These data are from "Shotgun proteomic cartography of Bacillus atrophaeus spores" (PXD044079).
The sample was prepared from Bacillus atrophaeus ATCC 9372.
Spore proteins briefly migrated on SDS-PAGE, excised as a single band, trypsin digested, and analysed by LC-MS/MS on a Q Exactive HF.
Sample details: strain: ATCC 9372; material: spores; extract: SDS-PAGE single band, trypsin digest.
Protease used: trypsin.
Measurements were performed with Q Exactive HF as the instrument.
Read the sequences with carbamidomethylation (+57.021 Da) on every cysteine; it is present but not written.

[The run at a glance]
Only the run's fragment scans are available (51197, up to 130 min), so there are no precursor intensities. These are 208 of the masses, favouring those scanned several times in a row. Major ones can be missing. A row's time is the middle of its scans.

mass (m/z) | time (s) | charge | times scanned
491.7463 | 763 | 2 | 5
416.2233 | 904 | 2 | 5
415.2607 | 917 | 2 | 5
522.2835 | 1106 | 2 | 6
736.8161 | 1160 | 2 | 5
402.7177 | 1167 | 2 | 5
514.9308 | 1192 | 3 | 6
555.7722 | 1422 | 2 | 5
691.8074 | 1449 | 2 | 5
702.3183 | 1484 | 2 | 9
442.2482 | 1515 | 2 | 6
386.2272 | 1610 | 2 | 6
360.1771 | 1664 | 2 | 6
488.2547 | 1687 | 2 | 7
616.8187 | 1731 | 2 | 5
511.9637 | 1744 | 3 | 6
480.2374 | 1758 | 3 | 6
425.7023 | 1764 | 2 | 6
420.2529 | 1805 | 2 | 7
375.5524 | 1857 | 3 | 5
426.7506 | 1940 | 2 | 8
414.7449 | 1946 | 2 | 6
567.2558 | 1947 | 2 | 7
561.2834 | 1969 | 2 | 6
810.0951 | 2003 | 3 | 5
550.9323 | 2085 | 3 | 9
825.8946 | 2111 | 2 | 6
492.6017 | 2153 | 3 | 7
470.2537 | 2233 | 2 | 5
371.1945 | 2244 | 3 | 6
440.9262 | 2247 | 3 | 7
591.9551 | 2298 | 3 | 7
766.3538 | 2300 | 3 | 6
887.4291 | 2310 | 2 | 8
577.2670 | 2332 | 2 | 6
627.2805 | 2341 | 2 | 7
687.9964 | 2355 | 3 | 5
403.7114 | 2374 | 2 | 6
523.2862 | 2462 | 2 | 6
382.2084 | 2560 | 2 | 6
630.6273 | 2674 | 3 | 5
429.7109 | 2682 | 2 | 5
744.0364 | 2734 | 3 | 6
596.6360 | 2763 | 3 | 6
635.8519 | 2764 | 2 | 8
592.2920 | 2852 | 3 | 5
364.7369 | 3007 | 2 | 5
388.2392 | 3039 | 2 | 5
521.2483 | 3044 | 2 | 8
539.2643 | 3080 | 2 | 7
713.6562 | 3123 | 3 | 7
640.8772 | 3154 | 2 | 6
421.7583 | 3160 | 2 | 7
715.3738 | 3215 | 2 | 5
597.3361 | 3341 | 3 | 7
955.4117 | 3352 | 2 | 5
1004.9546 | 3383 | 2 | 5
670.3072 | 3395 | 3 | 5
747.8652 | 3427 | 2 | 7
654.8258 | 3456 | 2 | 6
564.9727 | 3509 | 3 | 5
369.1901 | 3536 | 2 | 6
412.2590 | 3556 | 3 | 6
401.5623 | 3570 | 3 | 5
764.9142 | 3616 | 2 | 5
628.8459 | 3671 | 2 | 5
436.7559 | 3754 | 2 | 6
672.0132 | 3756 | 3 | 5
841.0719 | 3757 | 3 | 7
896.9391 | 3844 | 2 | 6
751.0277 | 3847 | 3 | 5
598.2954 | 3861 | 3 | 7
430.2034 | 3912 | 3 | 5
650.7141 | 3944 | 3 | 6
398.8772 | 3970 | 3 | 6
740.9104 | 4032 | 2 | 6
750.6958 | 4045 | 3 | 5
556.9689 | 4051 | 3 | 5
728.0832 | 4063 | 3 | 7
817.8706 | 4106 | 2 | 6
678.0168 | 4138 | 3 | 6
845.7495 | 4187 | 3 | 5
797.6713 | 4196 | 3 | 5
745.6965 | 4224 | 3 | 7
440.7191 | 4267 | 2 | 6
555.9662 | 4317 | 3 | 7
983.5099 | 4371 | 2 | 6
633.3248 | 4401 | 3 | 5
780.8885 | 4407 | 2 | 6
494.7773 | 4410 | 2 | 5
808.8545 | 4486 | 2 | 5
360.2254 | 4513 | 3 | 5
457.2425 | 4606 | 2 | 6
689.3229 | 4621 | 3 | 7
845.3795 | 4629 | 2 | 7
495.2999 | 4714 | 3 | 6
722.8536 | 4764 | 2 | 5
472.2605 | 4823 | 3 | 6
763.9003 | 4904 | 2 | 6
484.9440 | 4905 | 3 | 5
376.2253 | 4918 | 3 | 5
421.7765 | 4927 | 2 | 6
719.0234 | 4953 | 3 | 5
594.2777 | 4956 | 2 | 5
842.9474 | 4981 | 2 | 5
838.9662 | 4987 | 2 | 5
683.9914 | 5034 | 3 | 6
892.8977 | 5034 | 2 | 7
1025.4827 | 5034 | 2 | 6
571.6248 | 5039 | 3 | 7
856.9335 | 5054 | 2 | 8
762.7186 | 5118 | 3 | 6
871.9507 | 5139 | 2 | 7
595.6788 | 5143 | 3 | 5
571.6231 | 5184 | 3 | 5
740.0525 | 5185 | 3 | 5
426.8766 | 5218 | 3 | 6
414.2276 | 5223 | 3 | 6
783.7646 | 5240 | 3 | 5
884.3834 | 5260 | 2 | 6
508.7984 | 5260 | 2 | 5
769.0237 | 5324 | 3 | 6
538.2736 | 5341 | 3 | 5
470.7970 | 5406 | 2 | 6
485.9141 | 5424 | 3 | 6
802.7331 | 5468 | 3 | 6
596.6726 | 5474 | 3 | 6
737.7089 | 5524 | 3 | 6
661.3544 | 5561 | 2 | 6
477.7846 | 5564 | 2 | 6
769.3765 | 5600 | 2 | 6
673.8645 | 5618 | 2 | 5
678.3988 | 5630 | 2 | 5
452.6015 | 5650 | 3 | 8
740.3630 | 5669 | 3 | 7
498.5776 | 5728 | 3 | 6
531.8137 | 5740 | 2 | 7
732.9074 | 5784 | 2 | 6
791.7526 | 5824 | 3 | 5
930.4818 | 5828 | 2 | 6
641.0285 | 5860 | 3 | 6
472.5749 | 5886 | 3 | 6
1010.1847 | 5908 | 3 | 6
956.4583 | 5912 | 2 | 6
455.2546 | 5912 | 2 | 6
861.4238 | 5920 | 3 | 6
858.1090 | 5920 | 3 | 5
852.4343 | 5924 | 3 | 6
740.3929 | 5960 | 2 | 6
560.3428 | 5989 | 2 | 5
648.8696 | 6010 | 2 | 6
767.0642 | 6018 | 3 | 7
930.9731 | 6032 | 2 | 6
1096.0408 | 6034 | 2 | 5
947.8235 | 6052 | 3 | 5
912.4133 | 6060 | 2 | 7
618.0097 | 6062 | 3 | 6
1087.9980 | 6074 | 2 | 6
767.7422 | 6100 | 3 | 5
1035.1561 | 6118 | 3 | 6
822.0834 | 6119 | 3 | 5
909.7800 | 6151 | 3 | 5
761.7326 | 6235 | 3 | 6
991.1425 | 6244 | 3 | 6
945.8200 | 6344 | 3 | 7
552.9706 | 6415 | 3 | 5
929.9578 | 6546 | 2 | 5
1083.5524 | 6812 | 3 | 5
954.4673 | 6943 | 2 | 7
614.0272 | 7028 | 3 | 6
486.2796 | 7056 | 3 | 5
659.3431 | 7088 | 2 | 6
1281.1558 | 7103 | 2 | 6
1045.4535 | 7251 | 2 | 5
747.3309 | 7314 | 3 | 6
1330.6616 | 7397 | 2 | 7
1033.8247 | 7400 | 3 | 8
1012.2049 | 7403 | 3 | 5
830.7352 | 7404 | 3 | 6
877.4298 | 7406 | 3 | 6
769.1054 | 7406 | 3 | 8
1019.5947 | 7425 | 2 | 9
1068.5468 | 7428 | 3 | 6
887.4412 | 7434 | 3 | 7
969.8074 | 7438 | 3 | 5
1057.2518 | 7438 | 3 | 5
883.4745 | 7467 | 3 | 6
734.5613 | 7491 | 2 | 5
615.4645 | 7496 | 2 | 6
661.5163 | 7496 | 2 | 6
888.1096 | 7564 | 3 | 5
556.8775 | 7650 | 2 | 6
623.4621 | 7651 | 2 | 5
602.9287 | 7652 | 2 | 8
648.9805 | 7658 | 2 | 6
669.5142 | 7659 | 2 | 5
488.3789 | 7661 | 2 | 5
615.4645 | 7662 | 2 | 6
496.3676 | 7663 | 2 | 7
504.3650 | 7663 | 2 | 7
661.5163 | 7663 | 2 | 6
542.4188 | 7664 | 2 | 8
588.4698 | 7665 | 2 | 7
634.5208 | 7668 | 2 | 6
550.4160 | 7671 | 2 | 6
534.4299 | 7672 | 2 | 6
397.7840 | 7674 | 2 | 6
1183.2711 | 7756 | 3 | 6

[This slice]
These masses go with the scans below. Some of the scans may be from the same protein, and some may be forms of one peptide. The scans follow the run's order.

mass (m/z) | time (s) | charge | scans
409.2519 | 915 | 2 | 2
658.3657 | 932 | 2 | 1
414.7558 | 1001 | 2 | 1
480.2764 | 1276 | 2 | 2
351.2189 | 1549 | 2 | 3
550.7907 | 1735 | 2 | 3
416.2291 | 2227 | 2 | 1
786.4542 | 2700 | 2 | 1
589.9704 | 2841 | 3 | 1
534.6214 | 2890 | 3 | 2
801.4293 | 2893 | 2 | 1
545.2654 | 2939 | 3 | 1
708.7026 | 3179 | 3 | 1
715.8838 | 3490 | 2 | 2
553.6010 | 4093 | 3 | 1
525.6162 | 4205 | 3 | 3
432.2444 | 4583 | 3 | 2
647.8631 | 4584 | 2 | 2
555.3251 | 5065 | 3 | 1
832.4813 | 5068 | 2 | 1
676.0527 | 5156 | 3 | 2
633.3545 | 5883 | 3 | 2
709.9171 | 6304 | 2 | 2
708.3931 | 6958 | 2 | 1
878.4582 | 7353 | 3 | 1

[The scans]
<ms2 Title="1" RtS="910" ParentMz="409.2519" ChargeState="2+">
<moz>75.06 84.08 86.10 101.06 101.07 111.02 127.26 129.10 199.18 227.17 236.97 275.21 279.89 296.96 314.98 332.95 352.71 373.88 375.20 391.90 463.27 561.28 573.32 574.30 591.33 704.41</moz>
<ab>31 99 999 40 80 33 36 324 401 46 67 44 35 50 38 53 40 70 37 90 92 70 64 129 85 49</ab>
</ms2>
Fragment ions: 275.21 = y2 +KK, 463.27 = y4 +GM, 591.33 = y5 +Q, 704.41 = y6 +I, 352.71 = y6^2+, 227.17 = b2 +II, 129.10 = y1-H2O, 574.30 = y5-NH3, 199.18 = a2, 84.08 = immonium K-NH3, 86.10 = immonium L/I, 101.07 = immonium Q
ID: IIQGMKK - 0.99
From: Lon protease (lon, A0ABM5LZH6)

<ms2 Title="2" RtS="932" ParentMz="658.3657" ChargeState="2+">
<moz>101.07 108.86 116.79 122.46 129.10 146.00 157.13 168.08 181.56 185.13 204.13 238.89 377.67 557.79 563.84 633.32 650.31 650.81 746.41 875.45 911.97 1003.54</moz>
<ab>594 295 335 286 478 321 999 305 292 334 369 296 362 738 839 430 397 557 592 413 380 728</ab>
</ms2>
Fragment ions: 204.13 = y2 +GK, 633.32 = y6, 746.41 = y7 +L, 875.45 = y8 +E, 1003.54 = y9 +K, 185.13 = b2 +AI, 129.10 = y1-H2O, 557.79 = y10-NH3^2+, 157.13 = a2, 101.07 = immonium Q
ID: AIQKELGDKEGK - 0.99
From: Lon protease (lon, A0ABM5LZH6)

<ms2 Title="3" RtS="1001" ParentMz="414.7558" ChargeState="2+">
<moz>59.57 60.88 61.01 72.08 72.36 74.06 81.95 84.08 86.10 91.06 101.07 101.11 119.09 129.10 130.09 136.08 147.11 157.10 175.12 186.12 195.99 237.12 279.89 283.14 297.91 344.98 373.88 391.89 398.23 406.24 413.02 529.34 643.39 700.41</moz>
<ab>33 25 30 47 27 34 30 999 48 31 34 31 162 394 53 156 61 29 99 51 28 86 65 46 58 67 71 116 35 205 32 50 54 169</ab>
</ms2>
Fragment ions: 175.12 = y1 +R, 529.34 = y4 +LQI, 643.39 = y5 +N, 700.41 = y6 +G, 186.12 = b2 +KG, 283.14 = b3-NH3, 101.11 = a1, 406.24 = parent-NH3^2+, 84.08 = immonium K-NH3, 86.10 = immonium L/I, 101.07 = immonium Q
ID: KGNLQIR - 0.98
From: Lon protease (lon, A0ABM5LZH6)

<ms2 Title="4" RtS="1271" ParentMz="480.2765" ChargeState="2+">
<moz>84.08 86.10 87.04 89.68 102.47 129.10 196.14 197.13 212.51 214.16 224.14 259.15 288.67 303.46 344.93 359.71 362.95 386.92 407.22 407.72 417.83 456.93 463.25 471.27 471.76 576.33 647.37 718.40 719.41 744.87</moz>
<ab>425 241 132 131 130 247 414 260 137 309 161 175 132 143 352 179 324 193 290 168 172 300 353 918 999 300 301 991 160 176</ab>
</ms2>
Fragment ions: 463.25 = y3 +CRK, 576.33 = y4 +I, 288.67 = y4^2+, 647.37 = y5 +A, 718.40 = y6 +A, 359.71 = y6^2+, 407.22 = b7^2+, 129.10 = y1-H2O, 224.14 = b2-H2O, 214.16 = a2, 471.27 = parent-H2O^2+, 471.76 = parent-NH3^2+, 84.08 = immonium K-NH3, 86.10 = immonium L/I
ID: QLAAICRK - 0.99
From: Lon protease (lon, A0ABM5LZH6)

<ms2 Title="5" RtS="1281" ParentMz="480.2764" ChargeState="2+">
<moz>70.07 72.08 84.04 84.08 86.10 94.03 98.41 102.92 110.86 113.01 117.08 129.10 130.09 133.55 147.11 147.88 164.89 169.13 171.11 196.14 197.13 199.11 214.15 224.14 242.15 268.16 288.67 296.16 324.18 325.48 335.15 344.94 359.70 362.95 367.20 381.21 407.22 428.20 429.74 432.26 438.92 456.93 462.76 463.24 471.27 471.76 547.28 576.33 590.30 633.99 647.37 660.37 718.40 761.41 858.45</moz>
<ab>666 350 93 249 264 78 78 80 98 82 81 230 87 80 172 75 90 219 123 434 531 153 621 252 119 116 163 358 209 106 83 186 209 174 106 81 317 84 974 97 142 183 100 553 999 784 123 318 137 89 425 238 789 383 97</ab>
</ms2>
The same precursor as scan 4 and at about the same time. Recurring here: scan 4's b7^2+, y3, y4, y4^2+, y5, y6 and y6^2+.
Fragment ions: 147.11 = y1 +K, 463.24 = y3 +CR, 576.33 = y4 +I, 288.67 = y4^2+, 647.37 = y5 +A, 324.18 = y5^2+, 718.40 = y6 +A, 359.70 = y6^2+, 242.15 = b2 +QL, 407.22 = b7^2+, 129.10 = y1-H2O, 130.09 = y1-NH3, 224.14 = b2-H2O, 296.16 = b3-NH3, 367.20 = b4-NH3, 214.15 = a2, 471.27 = parent-H2O^2+, 471.76 = parent-NH3^2+, 84.04 = immonium Q-NH3, 84.08 = immonium K-NH3, 86.10 = immonium L/I
ID: QLAAICRK - 0.99
From: Lon protease (lon, A0ABM5LZH6)

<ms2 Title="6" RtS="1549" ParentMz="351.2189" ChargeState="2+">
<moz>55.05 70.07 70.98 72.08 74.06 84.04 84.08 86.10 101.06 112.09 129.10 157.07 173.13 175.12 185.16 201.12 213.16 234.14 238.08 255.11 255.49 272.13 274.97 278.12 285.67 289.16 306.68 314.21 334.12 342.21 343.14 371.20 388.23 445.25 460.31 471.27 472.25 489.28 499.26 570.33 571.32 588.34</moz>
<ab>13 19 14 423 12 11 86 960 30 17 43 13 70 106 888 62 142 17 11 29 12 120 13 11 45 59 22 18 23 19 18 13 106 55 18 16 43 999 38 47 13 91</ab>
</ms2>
Fragment ions: 175.12 = y1 +R, 388.23 = y4 +GGV, 588.34 = y6 +SL, 201.12 = b2 +IS, 314.21 = b3 +L, 371.20 = y4-NH3, 570.33 = y6-H2O, 571.32 = y6-NH3, 285.67 = y6-H2O^2+, 173.13 = a2, 342.21 = parent-H2O^2+, 72.08 = immonium V, 86.10 = immonium L/I, 112.09 = immonium R-NH3
ID: ISLGGVR - 0.95
From: Lon protease (lon, A0ABM5LZH6)

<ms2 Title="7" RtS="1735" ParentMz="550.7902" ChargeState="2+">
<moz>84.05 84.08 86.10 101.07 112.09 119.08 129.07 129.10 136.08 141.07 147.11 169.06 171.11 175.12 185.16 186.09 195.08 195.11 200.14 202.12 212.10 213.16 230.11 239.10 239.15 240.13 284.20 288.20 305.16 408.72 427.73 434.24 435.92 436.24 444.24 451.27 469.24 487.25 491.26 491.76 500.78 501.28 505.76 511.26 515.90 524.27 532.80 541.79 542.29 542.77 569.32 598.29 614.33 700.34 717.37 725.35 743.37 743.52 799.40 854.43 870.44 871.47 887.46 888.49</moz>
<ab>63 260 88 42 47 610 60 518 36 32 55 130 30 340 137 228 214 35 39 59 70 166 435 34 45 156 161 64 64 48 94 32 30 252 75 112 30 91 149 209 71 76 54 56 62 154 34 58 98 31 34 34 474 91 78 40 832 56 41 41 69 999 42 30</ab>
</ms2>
Fragment ions: 175.12 = y1 +R, 288.20 = y2 +L, 451.27 = y3 +Y, 614.33 = y4 +Y, 743.37 = y5 +E, 871.47 = y6 +K, 436.24 = y6^2+, 230.11 = b2 +TQ, 487.25 = b4 +KE, 434.24 = y3-NH3, 854.43 = y6-NH3, 427.73 = y6-NH3^2+, 491.26 = y7-H2O^2+, 491.76 = y7-NH3^2+, 212.10 = b2-H2O, 469.24 = b4-H2O, 202.12 = a2, 541.79 = parent-H2O^2+, 84.05 = immonium E-H2O, 84.08 = immonium K-NH3, 86.10 = immonium L/I, 101.07 = immonium Q, 112.09 = immonium R-NH3, 136.08 = immonium Y
ID: TQKEYYLR - 0.99
From: Lon protease (lon, A0ABM5LZH6)

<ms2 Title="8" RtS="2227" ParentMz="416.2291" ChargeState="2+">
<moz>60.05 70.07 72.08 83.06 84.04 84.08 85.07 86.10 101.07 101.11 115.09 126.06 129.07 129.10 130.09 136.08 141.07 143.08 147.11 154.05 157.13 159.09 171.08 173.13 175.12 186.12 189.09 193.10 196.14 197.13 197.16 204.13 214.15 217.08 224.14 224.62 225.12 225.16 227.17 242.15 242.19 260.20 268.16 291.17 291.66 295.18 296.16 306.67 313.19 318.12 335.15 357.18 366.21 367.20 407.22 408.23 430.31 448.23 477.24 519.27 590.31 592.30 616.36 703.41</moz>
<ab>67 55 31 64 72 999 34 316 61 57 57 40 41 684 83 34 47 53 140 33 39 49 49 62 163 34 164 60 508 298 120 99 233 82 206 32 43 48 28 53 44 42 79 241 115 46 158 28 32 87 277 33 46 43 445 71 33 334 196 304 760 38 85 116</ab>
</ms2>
Compared with scan 5, the neutral mass is about 128.09 Da lighter. Shared peaks include scan 5's b2. Shifted by that mass: scan 5's y3 to 335.15 (y2 here), y4 to 448.23 (y3 here), y5 to 519.27 (y4 here), y6 to 590.31 (y5 here).
Fragment ions: 175.12 = y1 +R, 335.15 = y2 +C, 448.23 = y3 +I, 519.27 = y4 +A, 590.31 = y5 +A, 242.15 = b2 +QL, 313.19 = b3 +A, 318.12 = y2-NH3, 224.14 = b2-H2O, 225.12 = b2-NH3, 295.18 = b3-H2O, 296.16 = b3-NH3, 366.21 = b4-H2O, 367.20 = b4-NH3, 101.07 = a1, 214.15 = a2, 407.22 = parent-H2O^2+, 115.09 = int AA-CO, 143.08 = int AA, 84.04 = immonium Q-NH3, 86.10 = immonium L/I
ID: QLAAICR - 0.99
From: Lon protease (lon, A0ABM5LZH6)

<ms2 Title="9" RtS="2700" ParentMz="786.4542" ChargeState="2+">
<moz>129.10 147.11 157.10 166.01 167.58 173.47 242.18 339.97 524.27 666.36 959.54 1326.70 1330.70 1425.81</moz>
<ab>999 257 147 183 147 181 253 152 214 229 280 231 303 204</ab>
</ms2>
Fragment ions: 147.11 = y1 +K, 959.54 = y9, 1330.70 = y12 +DKQ, 242.18 = b2 +LK, 1326.70 = b12, 1425.81 = b13 +V, 129.10 = y1-H2O
ID: LKDKQDILETAAVK - 0.90
From: Lon protease (lon, A0ABM5LZH6)

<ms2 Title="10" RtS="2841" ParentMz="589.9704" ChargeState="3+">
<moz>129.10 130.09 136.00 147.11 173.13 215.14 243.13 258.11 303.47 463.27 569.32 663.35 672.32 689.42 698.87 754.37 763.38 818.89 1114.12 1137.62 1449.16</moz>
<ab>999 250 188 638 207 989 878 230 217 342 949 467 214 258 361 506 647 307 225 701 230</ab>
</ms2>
Fragment ions: 147.11 = y1 +K, 689.42 = y6, 463.27 = y8^2+ +HV, 1137.62 = y10 +PD, 569.32 = y10^2+, 663.35 = y12^2+ +GM, 698.87 = y13^2+ +A, 763.38 = y14^2+ +E, 243.13 = b2 +IE, 129.10 = y1-H2O, 130.09 = y1-NH3, 754.37 = y14-H2O^2+, 818.89 = y15-H2O^2+, 215.14 = a2, 258.11 = int EAG
ID: IEEAGMPDHVKETALK - 0.90
From: Lon protease (lon, A0ABM5LZH6)

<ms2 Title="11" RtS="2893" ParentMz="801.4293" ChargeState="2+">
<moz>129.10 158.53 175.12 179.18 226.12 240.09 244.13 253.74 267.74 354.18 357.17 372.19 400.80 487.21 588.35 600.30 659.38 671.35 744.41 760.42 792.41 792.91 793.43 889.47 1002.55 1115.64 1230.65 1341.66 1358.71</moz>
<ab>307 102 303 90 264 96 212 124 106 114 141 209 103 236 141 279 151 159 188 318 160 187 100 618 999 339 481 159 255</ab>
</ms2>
Fragment ions: 175.12 = y1 +R, 588.35 = y5, 659.38 = y6 +A, 760.42 = y7 +T, 889.47 = y8 +E, 1002.55 = y9 +L, 1115.64 = y10 +I, 1230.65 = y11 +D, 1358.71 = y12 +Q, 244.13 = b2 +DK, 372.19 = b3 +Q, 487.21 = b4 +D, 600.30 = b5 +I, 671.35 = y12-NH3^2+, 226.12 = b2-H2O, 354.18 = b3-H2O, 792.41 = parent-H2O^2+, 792.91 = parent-NH3^2+, 357.17 = int QDI
ID: DKQDILETAAVKDR - 0.99
From: Lon protease (lon, A0ABM5LZH6)

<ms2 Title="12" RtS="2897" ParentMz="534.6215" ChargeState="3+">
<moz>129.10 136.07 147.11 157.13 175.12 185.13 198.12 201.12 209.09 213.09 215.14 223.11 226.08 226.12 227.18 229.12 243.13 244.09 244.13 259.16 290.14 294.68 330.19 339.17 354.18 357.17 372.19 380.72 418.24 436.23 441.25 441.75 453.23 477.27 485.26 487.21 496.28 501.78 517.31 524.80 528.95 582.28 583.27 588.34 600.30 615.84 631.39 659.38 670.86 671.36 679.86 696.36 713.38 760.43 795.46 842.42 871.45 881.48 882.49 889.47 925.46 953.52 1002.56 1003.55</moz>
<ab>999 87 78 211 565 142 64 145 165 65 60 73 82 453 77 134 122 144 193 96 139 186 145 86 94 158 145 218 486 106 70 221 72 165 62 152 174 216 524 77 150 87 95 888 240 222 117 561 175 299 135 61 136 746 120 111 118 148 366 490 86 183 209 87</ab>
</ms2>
Same neutral mass as scan 11, in a different charge state and at about the same time. Shared peaks include scan 11's b4, b5, y1, y5, y6, y7, y8 and y9.
Fragment ions: 175.12 = y1 +R, 290.14 = y2 +D, 418.24 = y3 +K, 517.31 = y4 +V, 259.16 = y4^2+, 588.34 = y5 +A, 294.68 = y5^2+, 659.38 = y6 +A, 330.19 = y6^2+, 760.43 = y7 +T, 380.72 = y7^2+, 889.47 = y8 +E, 1002.56 = y9 +L, 501.78 = y9^2+, 615.84 = y11^2+ +DI, 679.86 = y12^2+ +Q, 496.28 = y13^3+ +K, 244.13 = b2 +DK, 372.19 = b3 +Q, 487.21 = b4 +D, 600.30 = b5 +I, 713.38 = b6 +L, 842.42 = b7 +E, 871.45 = y8-H2O, 436.23 = y8-H2O^2+, 670.86 = y12-H2O^2+, 671.36 = y12-NH3^2+, 226.12 = b2-H2O, 354.18 = b3-H2O, 582.28 = b5-H2O, 583.27 = b5-NH3, 696.36 = b6-NH3, 925.46 = b8-H2O, 528.95 = parent-NH3^3+, 201.12 = int DI-CO, 215.14 = int LE-CO, 227.18 = int IL, 229.12 = int DI, 243.13 = int LE, 244.09 = int QD, 357.17 = int QDI
ID: DKQDILETAAVKDR - 0.99
From: Lon protease (lon, A0ABM5LZH6)

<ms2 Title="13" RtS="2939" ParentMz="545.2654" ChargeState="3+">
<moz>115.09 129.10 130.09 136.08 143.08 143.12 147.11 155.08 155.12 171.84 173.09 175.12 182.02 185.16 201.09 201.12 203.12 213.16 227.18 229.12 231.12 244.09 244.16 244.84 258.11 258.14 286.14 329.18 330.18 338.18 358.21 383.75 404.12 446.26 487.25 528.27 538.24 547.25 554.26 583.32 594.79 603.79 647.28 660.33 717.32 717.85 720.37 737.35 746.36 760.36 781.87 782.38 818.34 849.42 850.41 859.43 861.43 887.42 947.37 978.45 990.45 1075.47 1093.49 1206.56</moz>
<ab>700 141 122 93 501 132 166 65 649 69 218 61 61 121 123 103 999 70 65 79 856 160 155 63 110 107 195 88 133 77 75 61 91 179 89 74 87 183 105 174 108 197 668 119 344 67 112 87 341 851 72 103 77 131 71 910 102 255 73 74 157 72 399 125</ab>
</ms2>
Fragment ions: 147.11 = y1 +K, 446.26 = y4 +GLE, 583.32 = y5 +H, 720.37 = y6 +H, 849.42 = y7 +E, 978.45 = y8 +E, 1093.49 = y9 +D, 547.25 = y9^2+, 1206.56 = y10 +L, 603.79 = y10^2+, 660.33 = y11^2+ +L, 717.85 = y12^2+ +D, 746.36 = y13^2+ +G, 781.87 = y14^2+ +A, 143.08 = b2 +AA, 129.10 = y1-H2O, 130.09 = y1-NH3, 258.14 = y2-H2O, 1075.47 = y9-H2O, 538.24 = y9-H2O^2+, 594.79 = y10-H2O^2+, 737.35 = y13-H2O^2+, 115.09 = a2, 244.09 = int AGD, 286.14 = int GDL
ID: AAGDLLDEEHHGLEK - 0.99
From: Lon protease (lon, A0ABM5LZH6)
Likely also present: VMVICENPK (2+, m/z 545.28): 231.12 = b2, 244.16 = y2, 330.18 = b3, 358.21 = y3, 487.25 = y4, 647.28 = y5, 760.36 = y6, 859.43 = y7

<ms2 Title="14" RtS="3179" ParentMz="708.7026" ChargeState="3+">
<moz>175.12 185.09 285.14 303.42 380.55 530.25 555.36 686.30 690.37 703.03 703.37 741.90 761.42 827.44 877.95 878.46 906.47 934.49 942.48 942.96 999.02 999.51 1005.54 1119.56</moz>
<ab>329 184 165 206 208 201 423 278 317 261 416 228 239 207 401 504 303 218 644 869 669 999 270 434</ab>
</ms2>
Fragment ions: 175.12 = y1 +R, 690.37 = y6, 761.42 = y7 +A, 1119.56 = y11, 906.47 = b7, 1005.54 = b8 +V, 703.03 = parent-NH3^3+, 703.37 = parent-NH3^3+ iso1
ID: ELSRYEKVPSSSAESSVIR - 0.90
From: Lon protease (lon, A0ABM5LZH6)

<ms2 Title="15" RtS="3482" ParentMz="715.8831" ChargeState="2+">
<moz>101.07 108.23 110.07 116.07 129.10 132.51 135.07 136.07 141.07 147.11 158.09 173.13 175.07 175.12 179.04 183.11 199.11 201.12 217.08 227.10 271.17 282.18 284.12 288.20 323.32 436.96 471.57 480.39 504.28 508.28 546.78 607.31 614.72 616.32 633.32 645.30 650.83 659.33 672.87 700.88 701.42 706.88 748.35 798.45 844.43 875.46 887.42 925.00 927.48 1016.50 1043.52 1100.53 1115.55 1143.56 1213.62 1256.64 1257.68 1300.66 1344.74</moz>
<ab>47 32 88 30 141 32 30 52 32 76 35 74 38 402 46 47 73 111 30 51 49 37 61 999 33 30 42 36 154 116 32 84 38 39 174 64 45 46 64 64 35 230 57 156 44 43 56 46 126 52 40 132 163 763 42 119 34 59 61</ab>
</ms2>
Fragment ions: 175.12 = y1 +R, 288.20 = y2 +I, 504.28 = y4 +SE, 633.32 = y5 +E, 748.35 = y6 +D, 659.33 = y12^2+, 201.12 = b2 +IS, 798.45 = b8, 927.48 = b9 +E, 1143.56 = b11 +SE, 1256.64 = b12 +I, 158.09 = y1-NH3, 271.17 = y2-NH3, 887.42 = y7-NH3, 1043.52 = y9-NH3, 1100.53 = y10-NH3, 1213.62 = y11-NH3, 607.31 = y11-NH3^2+, 1300.66 = y12-NH3, 650.83 = y12-NH3^2+, 183.11 = b2-H2O, 173.13 = a2, 706.88 = parent-H2O^2+, 217.08 = int ES
ID: ISLGGVRDESEIR - 0.99
From: Lon protease (lon, A0ABM5LZH6)

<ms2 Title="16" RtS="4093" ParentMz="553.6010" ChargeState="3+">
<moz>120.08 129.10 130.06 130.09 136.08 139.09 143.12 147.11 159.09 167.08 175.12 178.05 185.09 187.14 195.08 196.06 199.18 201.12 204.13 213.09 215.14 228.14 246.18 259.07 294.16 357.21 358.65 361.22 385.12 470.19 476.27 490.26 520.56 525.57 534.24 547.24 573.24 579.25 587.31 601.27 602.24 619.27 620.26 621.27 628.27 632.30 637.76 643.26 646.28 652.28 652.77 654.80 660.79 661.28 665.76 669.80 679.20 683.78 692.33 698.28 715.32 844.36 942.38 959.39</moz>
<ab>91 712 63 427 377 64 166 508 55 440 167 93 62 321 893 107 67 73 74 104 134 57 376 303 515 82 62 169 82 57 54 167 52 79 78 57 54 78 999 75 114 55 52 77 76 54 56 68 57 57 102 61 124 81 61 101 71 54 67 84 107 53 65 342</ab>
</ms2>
Fragment ions: 175.12 = y1 +R, 361.22 = y3 +SV, 490.26 = y4 +E, 587.31 = y5 +P, 294.16 = y5^2+, 602.24 = b5, 715.32 = b6 +I, 844.36 = b7 +E, 959.39 = b8 +D, 470.19 = b4-NH3, 357.21 = int KDI
ID: DNEKDIEDIPESVR - 0.99
From: Lon protease (lon, A0ABM5LZH6)

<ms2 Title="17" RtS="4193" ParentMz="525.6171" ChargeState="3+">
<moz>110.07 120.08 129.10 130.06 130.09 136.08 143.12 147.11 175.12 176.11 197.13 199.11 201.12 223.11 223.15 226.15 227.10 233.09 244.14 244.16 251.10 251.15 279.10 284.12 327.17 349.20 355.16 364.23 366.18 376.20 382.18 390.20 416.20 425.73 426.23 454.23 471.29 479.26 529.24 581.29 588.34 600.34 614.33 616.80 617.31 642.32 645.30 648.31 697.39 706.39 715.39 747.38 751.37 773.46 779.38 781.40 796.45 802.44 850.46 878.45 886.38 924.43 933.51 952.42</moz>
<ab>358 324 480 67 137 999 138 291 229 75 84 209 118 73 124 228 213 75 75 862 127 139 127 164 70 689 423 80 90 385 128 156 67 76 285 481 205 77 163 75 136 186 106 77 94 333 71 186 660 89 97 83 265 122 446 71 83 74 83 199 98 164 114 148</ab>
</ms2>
Fragment ions: 147.11 = y1 +K, 244.16 = y2 +P, 471.29 = y5 +GAV, 600.34 = y6 +E, 697.39 = y7 +P, 349.20 = y7^2+, 796.45 = y8 +V, 933.51 = y9 +H, 706.39 = y13^2+, 279.10 = b2 +YD, 529.24 = b4 +IH, 642.32 = b5 +I, 779.38 = b6 +H, 390.20 = b6^2+, 878.45 = b7 +V, 581.29 = b10^2+ +PEG, 616.80 = b11^2+ +A, 129.10 = y1-H2O, 130.09 = y1-NH3, 226.15 = y2-H2O, 479.26 = b8-H2O^2+, 251.10 = a2, 614.33 = a5, 850.46 = a7, 197.13 = int VP, 199.11 = int PE-CO, 223.15 = int IH-CO, 227.10 = int PE, 251.15 = int IH, 284.12 = int PEG, 355.16 = int PEGA, 364.23 = int IHI, 366.18 = int DIH, 454.23 = int PEGAV, 110.07 = immonium H, 136.08 = immonium Y, 617.31 = b11^2+ iso1
ID: YDIHIHVPEGAVPK - 0.99
From: Lon protease (lon, A0ABM5LZH6)

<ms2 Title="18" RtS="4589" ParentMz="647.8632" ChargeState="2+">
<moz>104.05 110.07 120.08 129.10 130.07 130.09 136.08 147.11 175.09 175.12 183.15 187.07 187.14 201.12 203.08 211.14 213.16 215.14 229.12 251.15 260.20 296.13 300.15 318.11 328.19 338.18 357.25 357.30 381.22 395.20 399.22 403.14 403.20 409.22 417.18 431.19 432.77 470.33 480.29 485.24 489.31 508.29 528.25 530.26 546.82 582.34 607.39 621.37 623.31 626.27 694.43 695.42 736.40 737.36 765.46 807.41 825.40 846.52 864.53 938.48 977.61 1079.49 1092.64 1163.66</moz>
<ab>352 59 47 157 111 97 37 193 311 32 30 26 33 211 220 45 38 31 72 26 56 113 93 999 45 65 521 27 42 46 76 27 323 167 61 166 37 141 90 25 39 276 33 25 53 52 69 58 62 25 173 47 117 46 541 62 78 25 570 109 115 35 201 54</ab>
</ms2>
Fragment ions: 147.11 = y1 +K, 260.20 = y2 +L, 357.25 = y3 +P, 470.33 = y4 +L, 607.39 = y5 +H, 694.43 = y6 +S, 765.46 = y7 +A, 864.53 = y8 +V, 432.77 = y8^2+, 977.61 = y9 +I, 489.31 = y9^2+, 1092.64 = y10 +D, 546.82 = y10^2+, 1163.66 = y11 +A, 582.34 = y11^2+, 203.08 = b2 +MA, 318.11 = b3 +D, 431.19 = b4 +I, 530.26 = b5 +V, 825.40 = b8 +ASH, 938.48 = b9 +L, 129.10 = y1-H2O, 130.09 = y1-NH3, 846.52 = y8-H2O, 175.09 = a2, 403.20 = a4, 183.15 = int LP-CO, 187.07 = int AD, 201.12 = int DI-CO, 211.14 = int LP, 213.16 = int IV, 229.12 = int DI, 251.15 = int HL, 296.13 = int ASH, 300.15 = int ADI, 328.19 = int DIV, 338.18 = int SHL, 395.20 = int VASH, 399.22 = int ADIV, 409.22 = int ASHL, 104.05 = immonium M, 110.07 = immonium H
ID: MADIVASHLPLK - 0.99
From: Lon protease (lon, A0ABM5LZH6)

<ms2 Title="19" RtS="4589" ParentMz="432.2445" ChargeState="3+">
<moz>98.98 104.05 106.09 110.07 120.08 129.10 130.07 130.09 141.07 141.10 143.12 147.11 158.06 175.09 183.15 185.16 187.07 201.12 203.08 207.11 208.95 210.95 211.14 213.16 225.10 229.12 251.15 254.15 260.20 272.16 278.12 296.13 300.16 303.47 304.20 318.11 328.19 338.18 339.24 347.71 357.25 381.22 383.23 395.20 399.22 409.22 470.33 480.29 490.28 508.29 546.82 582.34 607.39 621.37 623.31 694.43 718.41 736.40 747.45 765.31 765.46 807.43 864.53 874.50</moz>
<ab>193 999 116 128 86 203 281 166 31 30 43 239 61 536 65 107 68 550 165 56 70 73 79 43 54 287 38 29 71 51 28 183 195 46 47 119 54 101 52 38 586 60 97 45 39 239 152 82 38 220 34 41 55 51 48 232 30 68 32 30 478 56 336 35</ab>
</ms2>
The same neutral mass as scan 18, in a different charge state and at about the same time. Shared peaks include that scan's y3, y4, y5, y6, y7, y8, y10^2+ and y11^2+.
Fragment ions: 147.11 = y1 +K, 260.20 = y2 +L, 357.25 = y3 +P, 470.33 = y4 +L, 607.39 = y5 +H, 304.20 = y5^2+, 694.43 = y6 +S, 347.71 = y6^2+, 765.46 = y7 +A, 383.23 = y7^2+, 864.53 = y8 +V, 546.82 = y10^2+ +DI, 582.34 = y11^2+ +A, 203.08 = b2 +MA, 318.11 = b3 +D, 129.10 = y1-H2O, 130.09 = y1-NH3, 339.24 = y3-H2O, 747.45 = y7-H2O, 175.09 = a2, 183.15 = int LP-CO, 185.16 = int IV-CO, 187.07 = int AD, 201.12 = int DI-CO, 211.14 = int LP, 213.16 = int IV, 225.10 = int SH, 229.12 = int DI, 251.15 = int HL, 278.12 = int ASH-H2O, 296.13 = int ASH, 300.16 = int ADI, 328.19 = int DIV, 338.18 = int SHL, 395.20 = int VASH, 399.22 = int ADIV, 409.22 = int ASHL, 104.05 = immonium M, 110.07 = immonium H
ID: MADIVASHLPLK - 0.99
From: Lon protease (lon, A0ABM5LZH6)

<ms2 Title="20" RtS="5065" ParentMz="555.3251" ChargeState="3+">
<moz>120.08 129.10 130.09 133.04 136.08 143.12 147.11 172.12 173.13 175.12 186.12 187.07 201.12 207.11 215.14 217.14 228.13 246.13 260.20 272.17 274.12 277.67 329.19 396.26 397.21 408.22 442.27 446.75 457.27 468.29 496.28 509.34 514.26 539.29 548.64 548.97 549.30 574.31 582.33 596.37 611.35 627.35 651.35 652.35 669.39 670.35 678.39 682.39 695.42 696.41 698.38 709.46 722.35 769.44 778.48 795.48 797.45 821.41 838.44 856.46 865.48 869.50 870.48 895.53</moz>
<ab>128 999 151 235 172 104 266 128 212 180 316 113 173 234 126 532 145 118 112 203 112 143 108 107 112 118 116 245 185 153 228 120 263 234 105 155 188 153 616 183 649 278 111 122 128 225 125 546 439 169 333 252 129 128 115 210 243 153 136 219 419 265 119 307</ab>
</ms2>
Fragment ions: 147.11 = y1 +K, 457.27 = y5, 277.67 = y6^2+ +P, 611.35 = y7 +G, 682.39 = y8 +A, 795.48 = y9 +L, 201.12 = b2 +SL, 596.37 = b6, 709.46 = b7 +L, 869.50 = b8 +C, 129.10 = y1-H2O, 130.09 = y1-NH3, 186.12 = y2-H2O, 173.13 = a2, 396.26 = int LKGP, 133.04 = immonium C(cam)
ID: SLKGPILCLAGPPGVGK - 0.99
From: Lon protease (lon, A0ABM5LZH6)

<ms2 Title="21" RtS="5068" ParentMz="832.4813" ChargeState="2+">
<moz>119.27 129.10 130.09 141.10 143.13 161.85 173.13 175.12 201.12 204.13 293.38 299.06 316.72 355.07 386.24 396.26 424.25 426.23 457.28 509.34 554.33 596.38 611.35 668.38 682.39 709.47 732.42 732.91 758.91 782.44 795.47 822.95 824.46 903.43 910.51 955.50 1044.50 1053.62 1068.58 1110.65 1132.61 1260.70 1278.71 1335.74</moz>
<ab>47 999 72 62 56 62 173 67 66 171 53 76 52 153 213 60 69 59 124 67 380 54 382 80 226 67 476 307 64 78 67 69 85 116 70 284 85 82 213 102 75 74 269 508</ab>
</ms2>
Same neutral mass as scan 20, at another charge and at about the same time. Shared peaks include that scan's b2, b6, b7, y5, y7, y8 and y9.
Fragment ions: 204.13 = y2 +GK, 457.28 = y5 +PGV, 554.33 = y6 +P, 611.35 = y7 +G, 682.39 = y8 +A, 795.47 = y9 +L, 955.50 = y10 +C, 1068.58 = y11 +L, 1278.71 = y13 +PI, 1335.74 = y14 +G, 668.38 = y14^2+, 732.42 = y15^2+ +K, 201.12 = b2 +SL, 386.24 = b4 +KG, 596.38 = b6 +PI, 709.47 = b7 +L, 1053.62 = b10 +CLA, 1110.65 = b11 +G, 129.10 = y1-H2O, 130.09 = y1-NH3, 173.13 = a2, 396.26 = int LKGP
ID: SLKGPILCLAGPPGVGK - 0.99
From: Lon protease (lon, A0ABM5LZH6)

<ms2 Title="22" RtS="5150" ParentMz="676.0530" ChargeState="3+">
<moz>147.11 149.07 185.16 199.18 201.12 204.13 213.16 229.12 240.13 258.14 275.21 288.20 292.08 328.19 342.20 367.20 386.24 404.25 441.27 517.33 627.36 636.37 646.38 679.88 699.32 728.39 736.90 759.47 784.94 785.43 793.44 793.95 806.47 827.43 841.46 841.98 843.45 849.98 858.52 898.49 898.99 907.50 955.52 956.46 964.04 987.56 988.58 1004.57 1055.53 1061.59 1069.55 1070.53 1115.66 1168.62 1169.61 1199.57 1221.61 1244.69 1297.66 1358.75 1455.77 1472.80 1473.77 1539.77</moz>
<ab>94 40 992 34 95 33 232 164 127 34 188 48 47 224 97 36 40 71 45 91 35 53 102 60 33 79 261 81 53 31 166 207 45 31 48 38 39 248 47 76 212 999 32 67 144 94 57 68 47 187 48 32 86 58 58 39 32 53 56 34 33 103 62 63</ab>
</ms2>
Fragment ions: 147.11 = y1 +K, 275.21 = y2 +K, 404.25 = y3 +E, 517.33 = y4 +I, 646.38 = y5 +E, 759.47 = y6 +L, 858.52 = y7 +V, 987.56 = y8 +E, 1115.66 = y9 +K, 1358.75 = y11 +NE, 679.88 = y11^2+, 1472.80 = y12 +N, 736.90 = y12^2+, 793.44 = y13^2+ +I, 849.98 = y14^2+ +L, 907.50 = y15^2+ +D, 964.04 = y16^2+ +I, 213.16 = b2 +VI, 328.19 = b3 +D, 441.27 = b4 +L, 1168.62 = b10, 386.24 = y3-H2O, 1455.77 = y12-NH3, 728.39 = y12-NH3^2+, 784.94 = y13-NH3^2+, 841.46 = y14-NH3^2+, 898.49 = y15-H2O^2+, 898.99 = y15-NH3^2+, 955.52 = y16-NH3^2+, 185.16 = a2, 201.12 = int ID-CO, 229.12 = int ID, 240.13 = int EK-H2O, 258.14 = int EK, 342.20 = int IDL, 793.95 = y13^2+ iso1, 1169.61 = b10 iso1
ID: VIDLINNEKEVLEIEKK - 0.99
From: Lon protease (lon, A0ABM5LZH6)
Likely also present: MCGPTGIGVLYGK (2+, m/z 676.84): 204.13 = y2, 292.08 = b2, 367.20 = y3, 636.37 = y6, 1004.57 = y10, 1061.59 = y11

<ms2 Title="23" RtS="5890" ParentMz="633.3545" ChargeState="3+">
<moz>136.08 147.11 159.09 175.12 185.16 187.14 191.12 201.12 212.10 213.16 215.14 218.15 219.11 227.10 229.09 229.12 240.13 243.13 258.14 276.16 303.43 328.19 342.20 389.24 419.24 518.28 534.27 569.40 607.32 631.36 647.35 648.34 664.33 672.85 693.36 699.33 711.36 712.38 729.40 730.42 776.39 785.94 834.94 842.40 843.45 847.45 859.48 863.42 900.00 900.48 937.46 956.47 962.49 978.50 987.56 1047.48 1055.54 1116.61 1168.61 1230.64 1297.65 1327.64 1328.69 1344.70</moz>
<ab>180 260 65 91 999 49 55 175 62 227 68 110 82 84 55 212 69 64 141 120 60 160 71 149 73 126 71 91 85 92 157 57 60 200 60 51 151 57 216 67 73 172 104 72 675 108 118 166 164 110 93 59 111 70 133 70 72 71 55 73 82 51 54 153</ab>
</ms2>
Compared with scan 22, the neutral mass is about 128.10 Da lighter. Shared peaks include scan 22's b2, b3, b10 and y1. Moved by the same mass: scan 22's y3 to 276.16 (y2 here), y4 to 389.24 (y3 here), y5 to 518.28 (y4 here), y6 to 631.36 (y5 here), y7 to 730.42 (y6 here).
Fragment ions: 147.11 = y1 +K, 276.16 = y2 +E, 389.24 = y3 +I, 518.28 = y4 +E, 631.36 = y5 +L, 730.42 = y6 +V, 859.48 = y7 +E, 987.56 = y8 +K, 1116.61 = y9 +E, 1230.64 = y10 +N, 1344.70 = y11 +N, 672.85 = y11^2+, 729.40 = y12^2+ +I, 785.94 = y13^2+ +L, 843.45 = y14^2+ +D, 900.00 = y15^2+ +I, 213.16 = b2 +VI, 328.19 = b3 +D, 1168.61 = b10, 258.14 = y2-H2O, 607.32 = y10-NH3^2+, 664.33 = y11-NH3^2+, 834.94 = y14-NH3^2+, 185.16 = a2, 201.12 = int ID-CO, 215.14 = int LE-CO, 229.09 = int NN, 229.12 = int ID, 243.13 = int LE, 342.20 = int IDL
ID: VIDLINNEKEVLEIEK - 0.99
From: Lon protease (lon, A0ABM5LZH6)

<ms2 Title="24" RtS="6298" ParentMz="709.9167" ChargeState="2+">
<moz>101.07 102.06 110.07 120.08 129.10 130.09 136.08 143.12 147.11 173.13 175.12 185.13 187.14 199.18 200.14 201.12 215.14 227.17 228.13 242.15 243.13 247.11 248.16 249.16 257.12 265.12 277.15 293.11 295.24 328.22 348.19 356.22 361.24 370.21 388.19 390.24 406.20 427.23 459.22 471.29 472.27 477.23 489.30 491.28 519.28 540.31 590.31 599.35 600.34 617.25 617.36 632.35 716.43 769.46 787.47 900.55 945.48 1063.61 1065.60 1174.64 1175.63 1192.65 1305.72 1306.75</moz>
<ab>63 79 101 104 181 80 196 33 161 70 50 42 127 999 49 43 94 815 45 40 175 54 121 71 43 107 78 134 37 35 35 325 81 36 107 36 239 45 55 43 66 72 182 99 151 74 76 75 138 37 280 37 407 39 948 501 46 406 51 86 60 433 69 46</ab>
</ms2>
Fragment ions: 147.11 = y1 +K, 248.16 = y2 +T, 361.24 = y3 +L, 489.30 = y4 +Q, 617.36 = y5 +Q, 716.43 = y6 +V, 787.47 = y7 +A, 900.55 = y8 +L, 1063.61 = y9 +Y, 1192.65 = y10 +E, 1305.72 = y11 +L, 227.17 = b2 +IL, 356.22 = b3 +E, 519.28 = b4 +Y, 129.10 = y1-H2O, 130.09 = y1-NH3, 471.29 = y4-H2O, 472.27 = y4-NH3, 599.35 = y5-H2O, 600.34 = y5-NH3, 769.46 = y7-H2O, 1174.64 = y10-H2O, 1175.63 = y10-NH3, 199.18 = a2, 328.22 = a3, 491.28 = a4, 185.13 = int LA, 187.14 = int LT-CO, 200.14 = int VQ-CO, 215.14 = int LT, 228.13 = int VQ, 242.15 = int QL, 243.13 = int LE, 249.16 = int YL-CO, 257.12 = int QQ, 265.12 = int EY-CO, 277.15 = int YL, 293.11 = int EY, 348.19 = int YLA, 370.21 = int QQL, 388.19 = int LEY-H2O, 406.20 = int LEY, 427.23 = int AVQQ, 477.23 = int EYLA, 101.07 = immonium Q, 102.06 = immonium E, 136.08 = immonium Y
ID: ILEYLAVQQLTK - 0.99
From: Lon protease (lon, A0ABM5LZH6)

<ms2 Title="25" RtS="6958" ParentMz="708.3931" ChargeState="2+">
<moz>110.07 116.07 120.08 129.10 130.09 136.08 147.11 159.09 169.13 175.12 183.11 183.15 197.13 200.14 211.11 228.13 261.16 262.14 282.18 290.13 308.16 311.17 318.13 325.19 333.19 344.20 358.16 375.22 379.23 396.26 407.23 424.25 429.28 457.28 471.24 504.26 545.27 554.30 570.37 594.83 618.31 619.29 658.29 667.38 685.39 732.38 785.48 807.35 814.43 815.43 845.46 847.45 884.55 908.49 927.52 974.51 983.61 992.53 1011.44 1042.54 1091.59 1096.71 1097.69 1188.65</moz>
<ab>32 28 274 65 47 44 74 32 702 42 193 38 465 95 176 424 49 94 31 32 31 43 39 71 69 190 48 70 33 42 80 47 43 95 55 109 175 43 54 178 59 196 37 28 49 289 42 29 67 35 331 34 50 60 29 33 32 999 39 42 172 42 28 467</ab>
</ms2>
Fragment ions: 147.11 = y1 +K, 262.14 = y2 +D, 375.22 = y3 +I, 504.26 = y4 +E, 619.29 = y5 +D, 732.38 = y6 +L, 845.46 = y7 +L, 992.53 = y8 +F, 1091.59 = y9 +V, 1188.65 = y10 +P, 594.83 = y10^2+, 228.13 = b2 +LN, 325.19 = b3 +P, 424.25 = b4 +V, 129.10 = y1-H2O, 130.09 = y1-NH3, 974.51 = y8-H2O, 211.11 = b2-NH3, 308.16 = b3-NH3, 407.23 = b4-NH3, 554.30 = b5-NH3, 667.38 = b6-NH3, 200.14 = a2, 396.26 = a4, 169.13 = int PV-CO, 197.13 = int PV, 261.16 = int FL, 311.17 = int NPV, 344.20 = int PVF, 358.16 = int LDE, 457.28 = int PVFL, 471.24 = int LLDE, 570.37 = int PVFLL, 685.39 = int PVFLLD, 120.08 = immonium F
ID: LNPVFLLDEIDK - 0.99
From: Lon protease (lon, A0ABM5LZH6)

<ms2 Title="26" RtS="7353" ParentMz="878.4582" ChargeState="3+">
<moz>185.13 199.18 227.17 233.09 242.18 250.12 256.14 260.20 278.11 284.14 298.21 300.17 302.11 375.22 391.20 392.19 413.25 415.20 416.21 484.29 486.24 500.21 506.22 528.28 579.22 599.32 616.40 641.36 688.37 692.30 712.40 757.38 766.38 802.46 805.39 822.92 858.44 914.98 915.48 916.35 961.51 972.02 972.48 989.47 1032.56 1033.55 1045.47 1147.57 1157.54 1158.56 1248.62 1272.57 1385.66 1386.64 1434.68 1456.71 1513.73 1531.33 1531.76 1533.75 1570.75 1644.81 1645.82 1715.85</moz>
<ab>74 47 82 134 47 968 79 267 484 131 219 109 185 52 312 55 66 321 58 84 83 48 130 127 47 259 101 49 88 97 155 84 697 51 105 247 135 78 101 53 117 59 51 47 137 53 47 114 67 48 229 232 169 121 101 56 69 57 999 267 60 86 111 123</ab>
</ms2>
Fragment ions: 260.20 = y2 +IK, 375.22 = y3 +D, 616.40 = y5 +KL, 961.51 = y8 +TED, 1032.56 = y9 +A, 1147.57 = y10 +D, 1248.62 = y11 +T, 1531.76 = y13 +PW, 766.38 = y13^2+, 822.92 = y14^2+ +L, 1715.85 = y15 +A, 858.44 = y15^2+, 914.98 = y16^2+ +I, 278.11 = b2 +NY, 391.20 = b3 +I, 506.22 = b4 +D, 692.30 = b5 +W, 805.39 = b6 +L, 242.18 = y2-H2O, 1513.73 = y13-H2O, 757.38 = y13-H2O^2+, 972.48 = b8-NH3, 250.12 = a2, 185.13 = int IA, 199.18 = int LI-CO, 227.17 = int LI, 256.14 = int PW-CO, 284.14 = int PW, 298.21 = int LIA, 300.17 = int WL, 302.11 = int DW, 413.25 = int WLI, 415.20 = int IDW, 484.29 = int WLIA, 500.21 = int PWTD, 528.28 = int IDWL, 915.48 = y16^2+ iso1
ID: NYIDWLIALPWTDATEDKLDIK - 0.99
From: Lon protease (lon, A0ABM5LZH6)

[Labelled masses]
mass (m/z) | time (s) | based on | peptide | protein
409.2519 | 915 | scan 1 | IIQGMKK | lon
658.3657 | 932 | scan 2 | AIQKELGDKEGK | lon
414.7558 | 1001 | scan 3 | KGNLQIR | lon
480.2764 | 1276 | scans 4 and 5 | QLAAICRK | lon
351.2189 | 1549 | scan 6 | ISLGGVR | lon
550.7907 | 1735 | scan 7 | TQKEYYLR | lon
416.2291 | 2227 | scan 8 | QLAAICR | lon
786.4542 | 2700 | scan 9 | LKDKQDILETAAVK | lon
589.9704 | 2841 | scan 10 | IEEAGMPDHVKETALK | lon
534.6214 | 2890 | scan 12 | DKQDILETAAVKDR | lon
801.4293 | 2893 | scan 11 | DKQDILETAAVKDR | lon
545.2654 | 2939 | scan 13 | AAGDLLDEEHHGLEK | lon
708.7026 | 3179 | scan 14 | ELSRYEKVPSSSAESSVIR | lon
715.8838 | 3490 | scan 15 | ISLGGVRDESEIR | lon
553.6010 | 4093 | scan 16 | DNEKDIEDIPESVR | lon
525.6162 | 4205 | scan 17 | YDIHIHVPEGAVPK | lon
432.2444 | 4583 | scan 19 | MADIVASHLPLK | lon
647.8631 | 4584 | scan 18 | MADIVASHLPLK | lon
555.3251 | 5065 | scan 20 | SLKGPILCLAGPPGVGK | lon
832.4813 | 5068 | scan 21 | SLKGPILCLAGPPGVGK | lon
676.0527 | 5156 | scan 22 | VIDLINNEKEVLEIEKK | lon
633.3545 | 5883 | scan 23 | VIDLINNEKEVLEIEK | lon
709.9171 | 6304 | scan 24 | ILEYLAVQQLTK | lon
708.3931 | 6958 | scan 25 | LNPVFLLDEIDK | lon
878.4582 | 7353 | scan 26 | NYIDWLIALPWTDATEDKLDIK | lon

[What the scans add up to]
- Scans 1, 2, 3, 4, 5, 6, 7, 8, 9, 10, 11, 12, 13, 14, 15, 16, 17, 18, 19, 20, 21, 22, 23, 24, 25 and 26: 22 peptides of Lon protease (lon, A0ABM5LZH6). These scans cover residues 163-190, 194-210, 222-229, 234-245, 256-327, 332-360, 378-390, 404-410, 414-425, 517-523, 546-553, 660-673 and 737-750 of its 774 residues.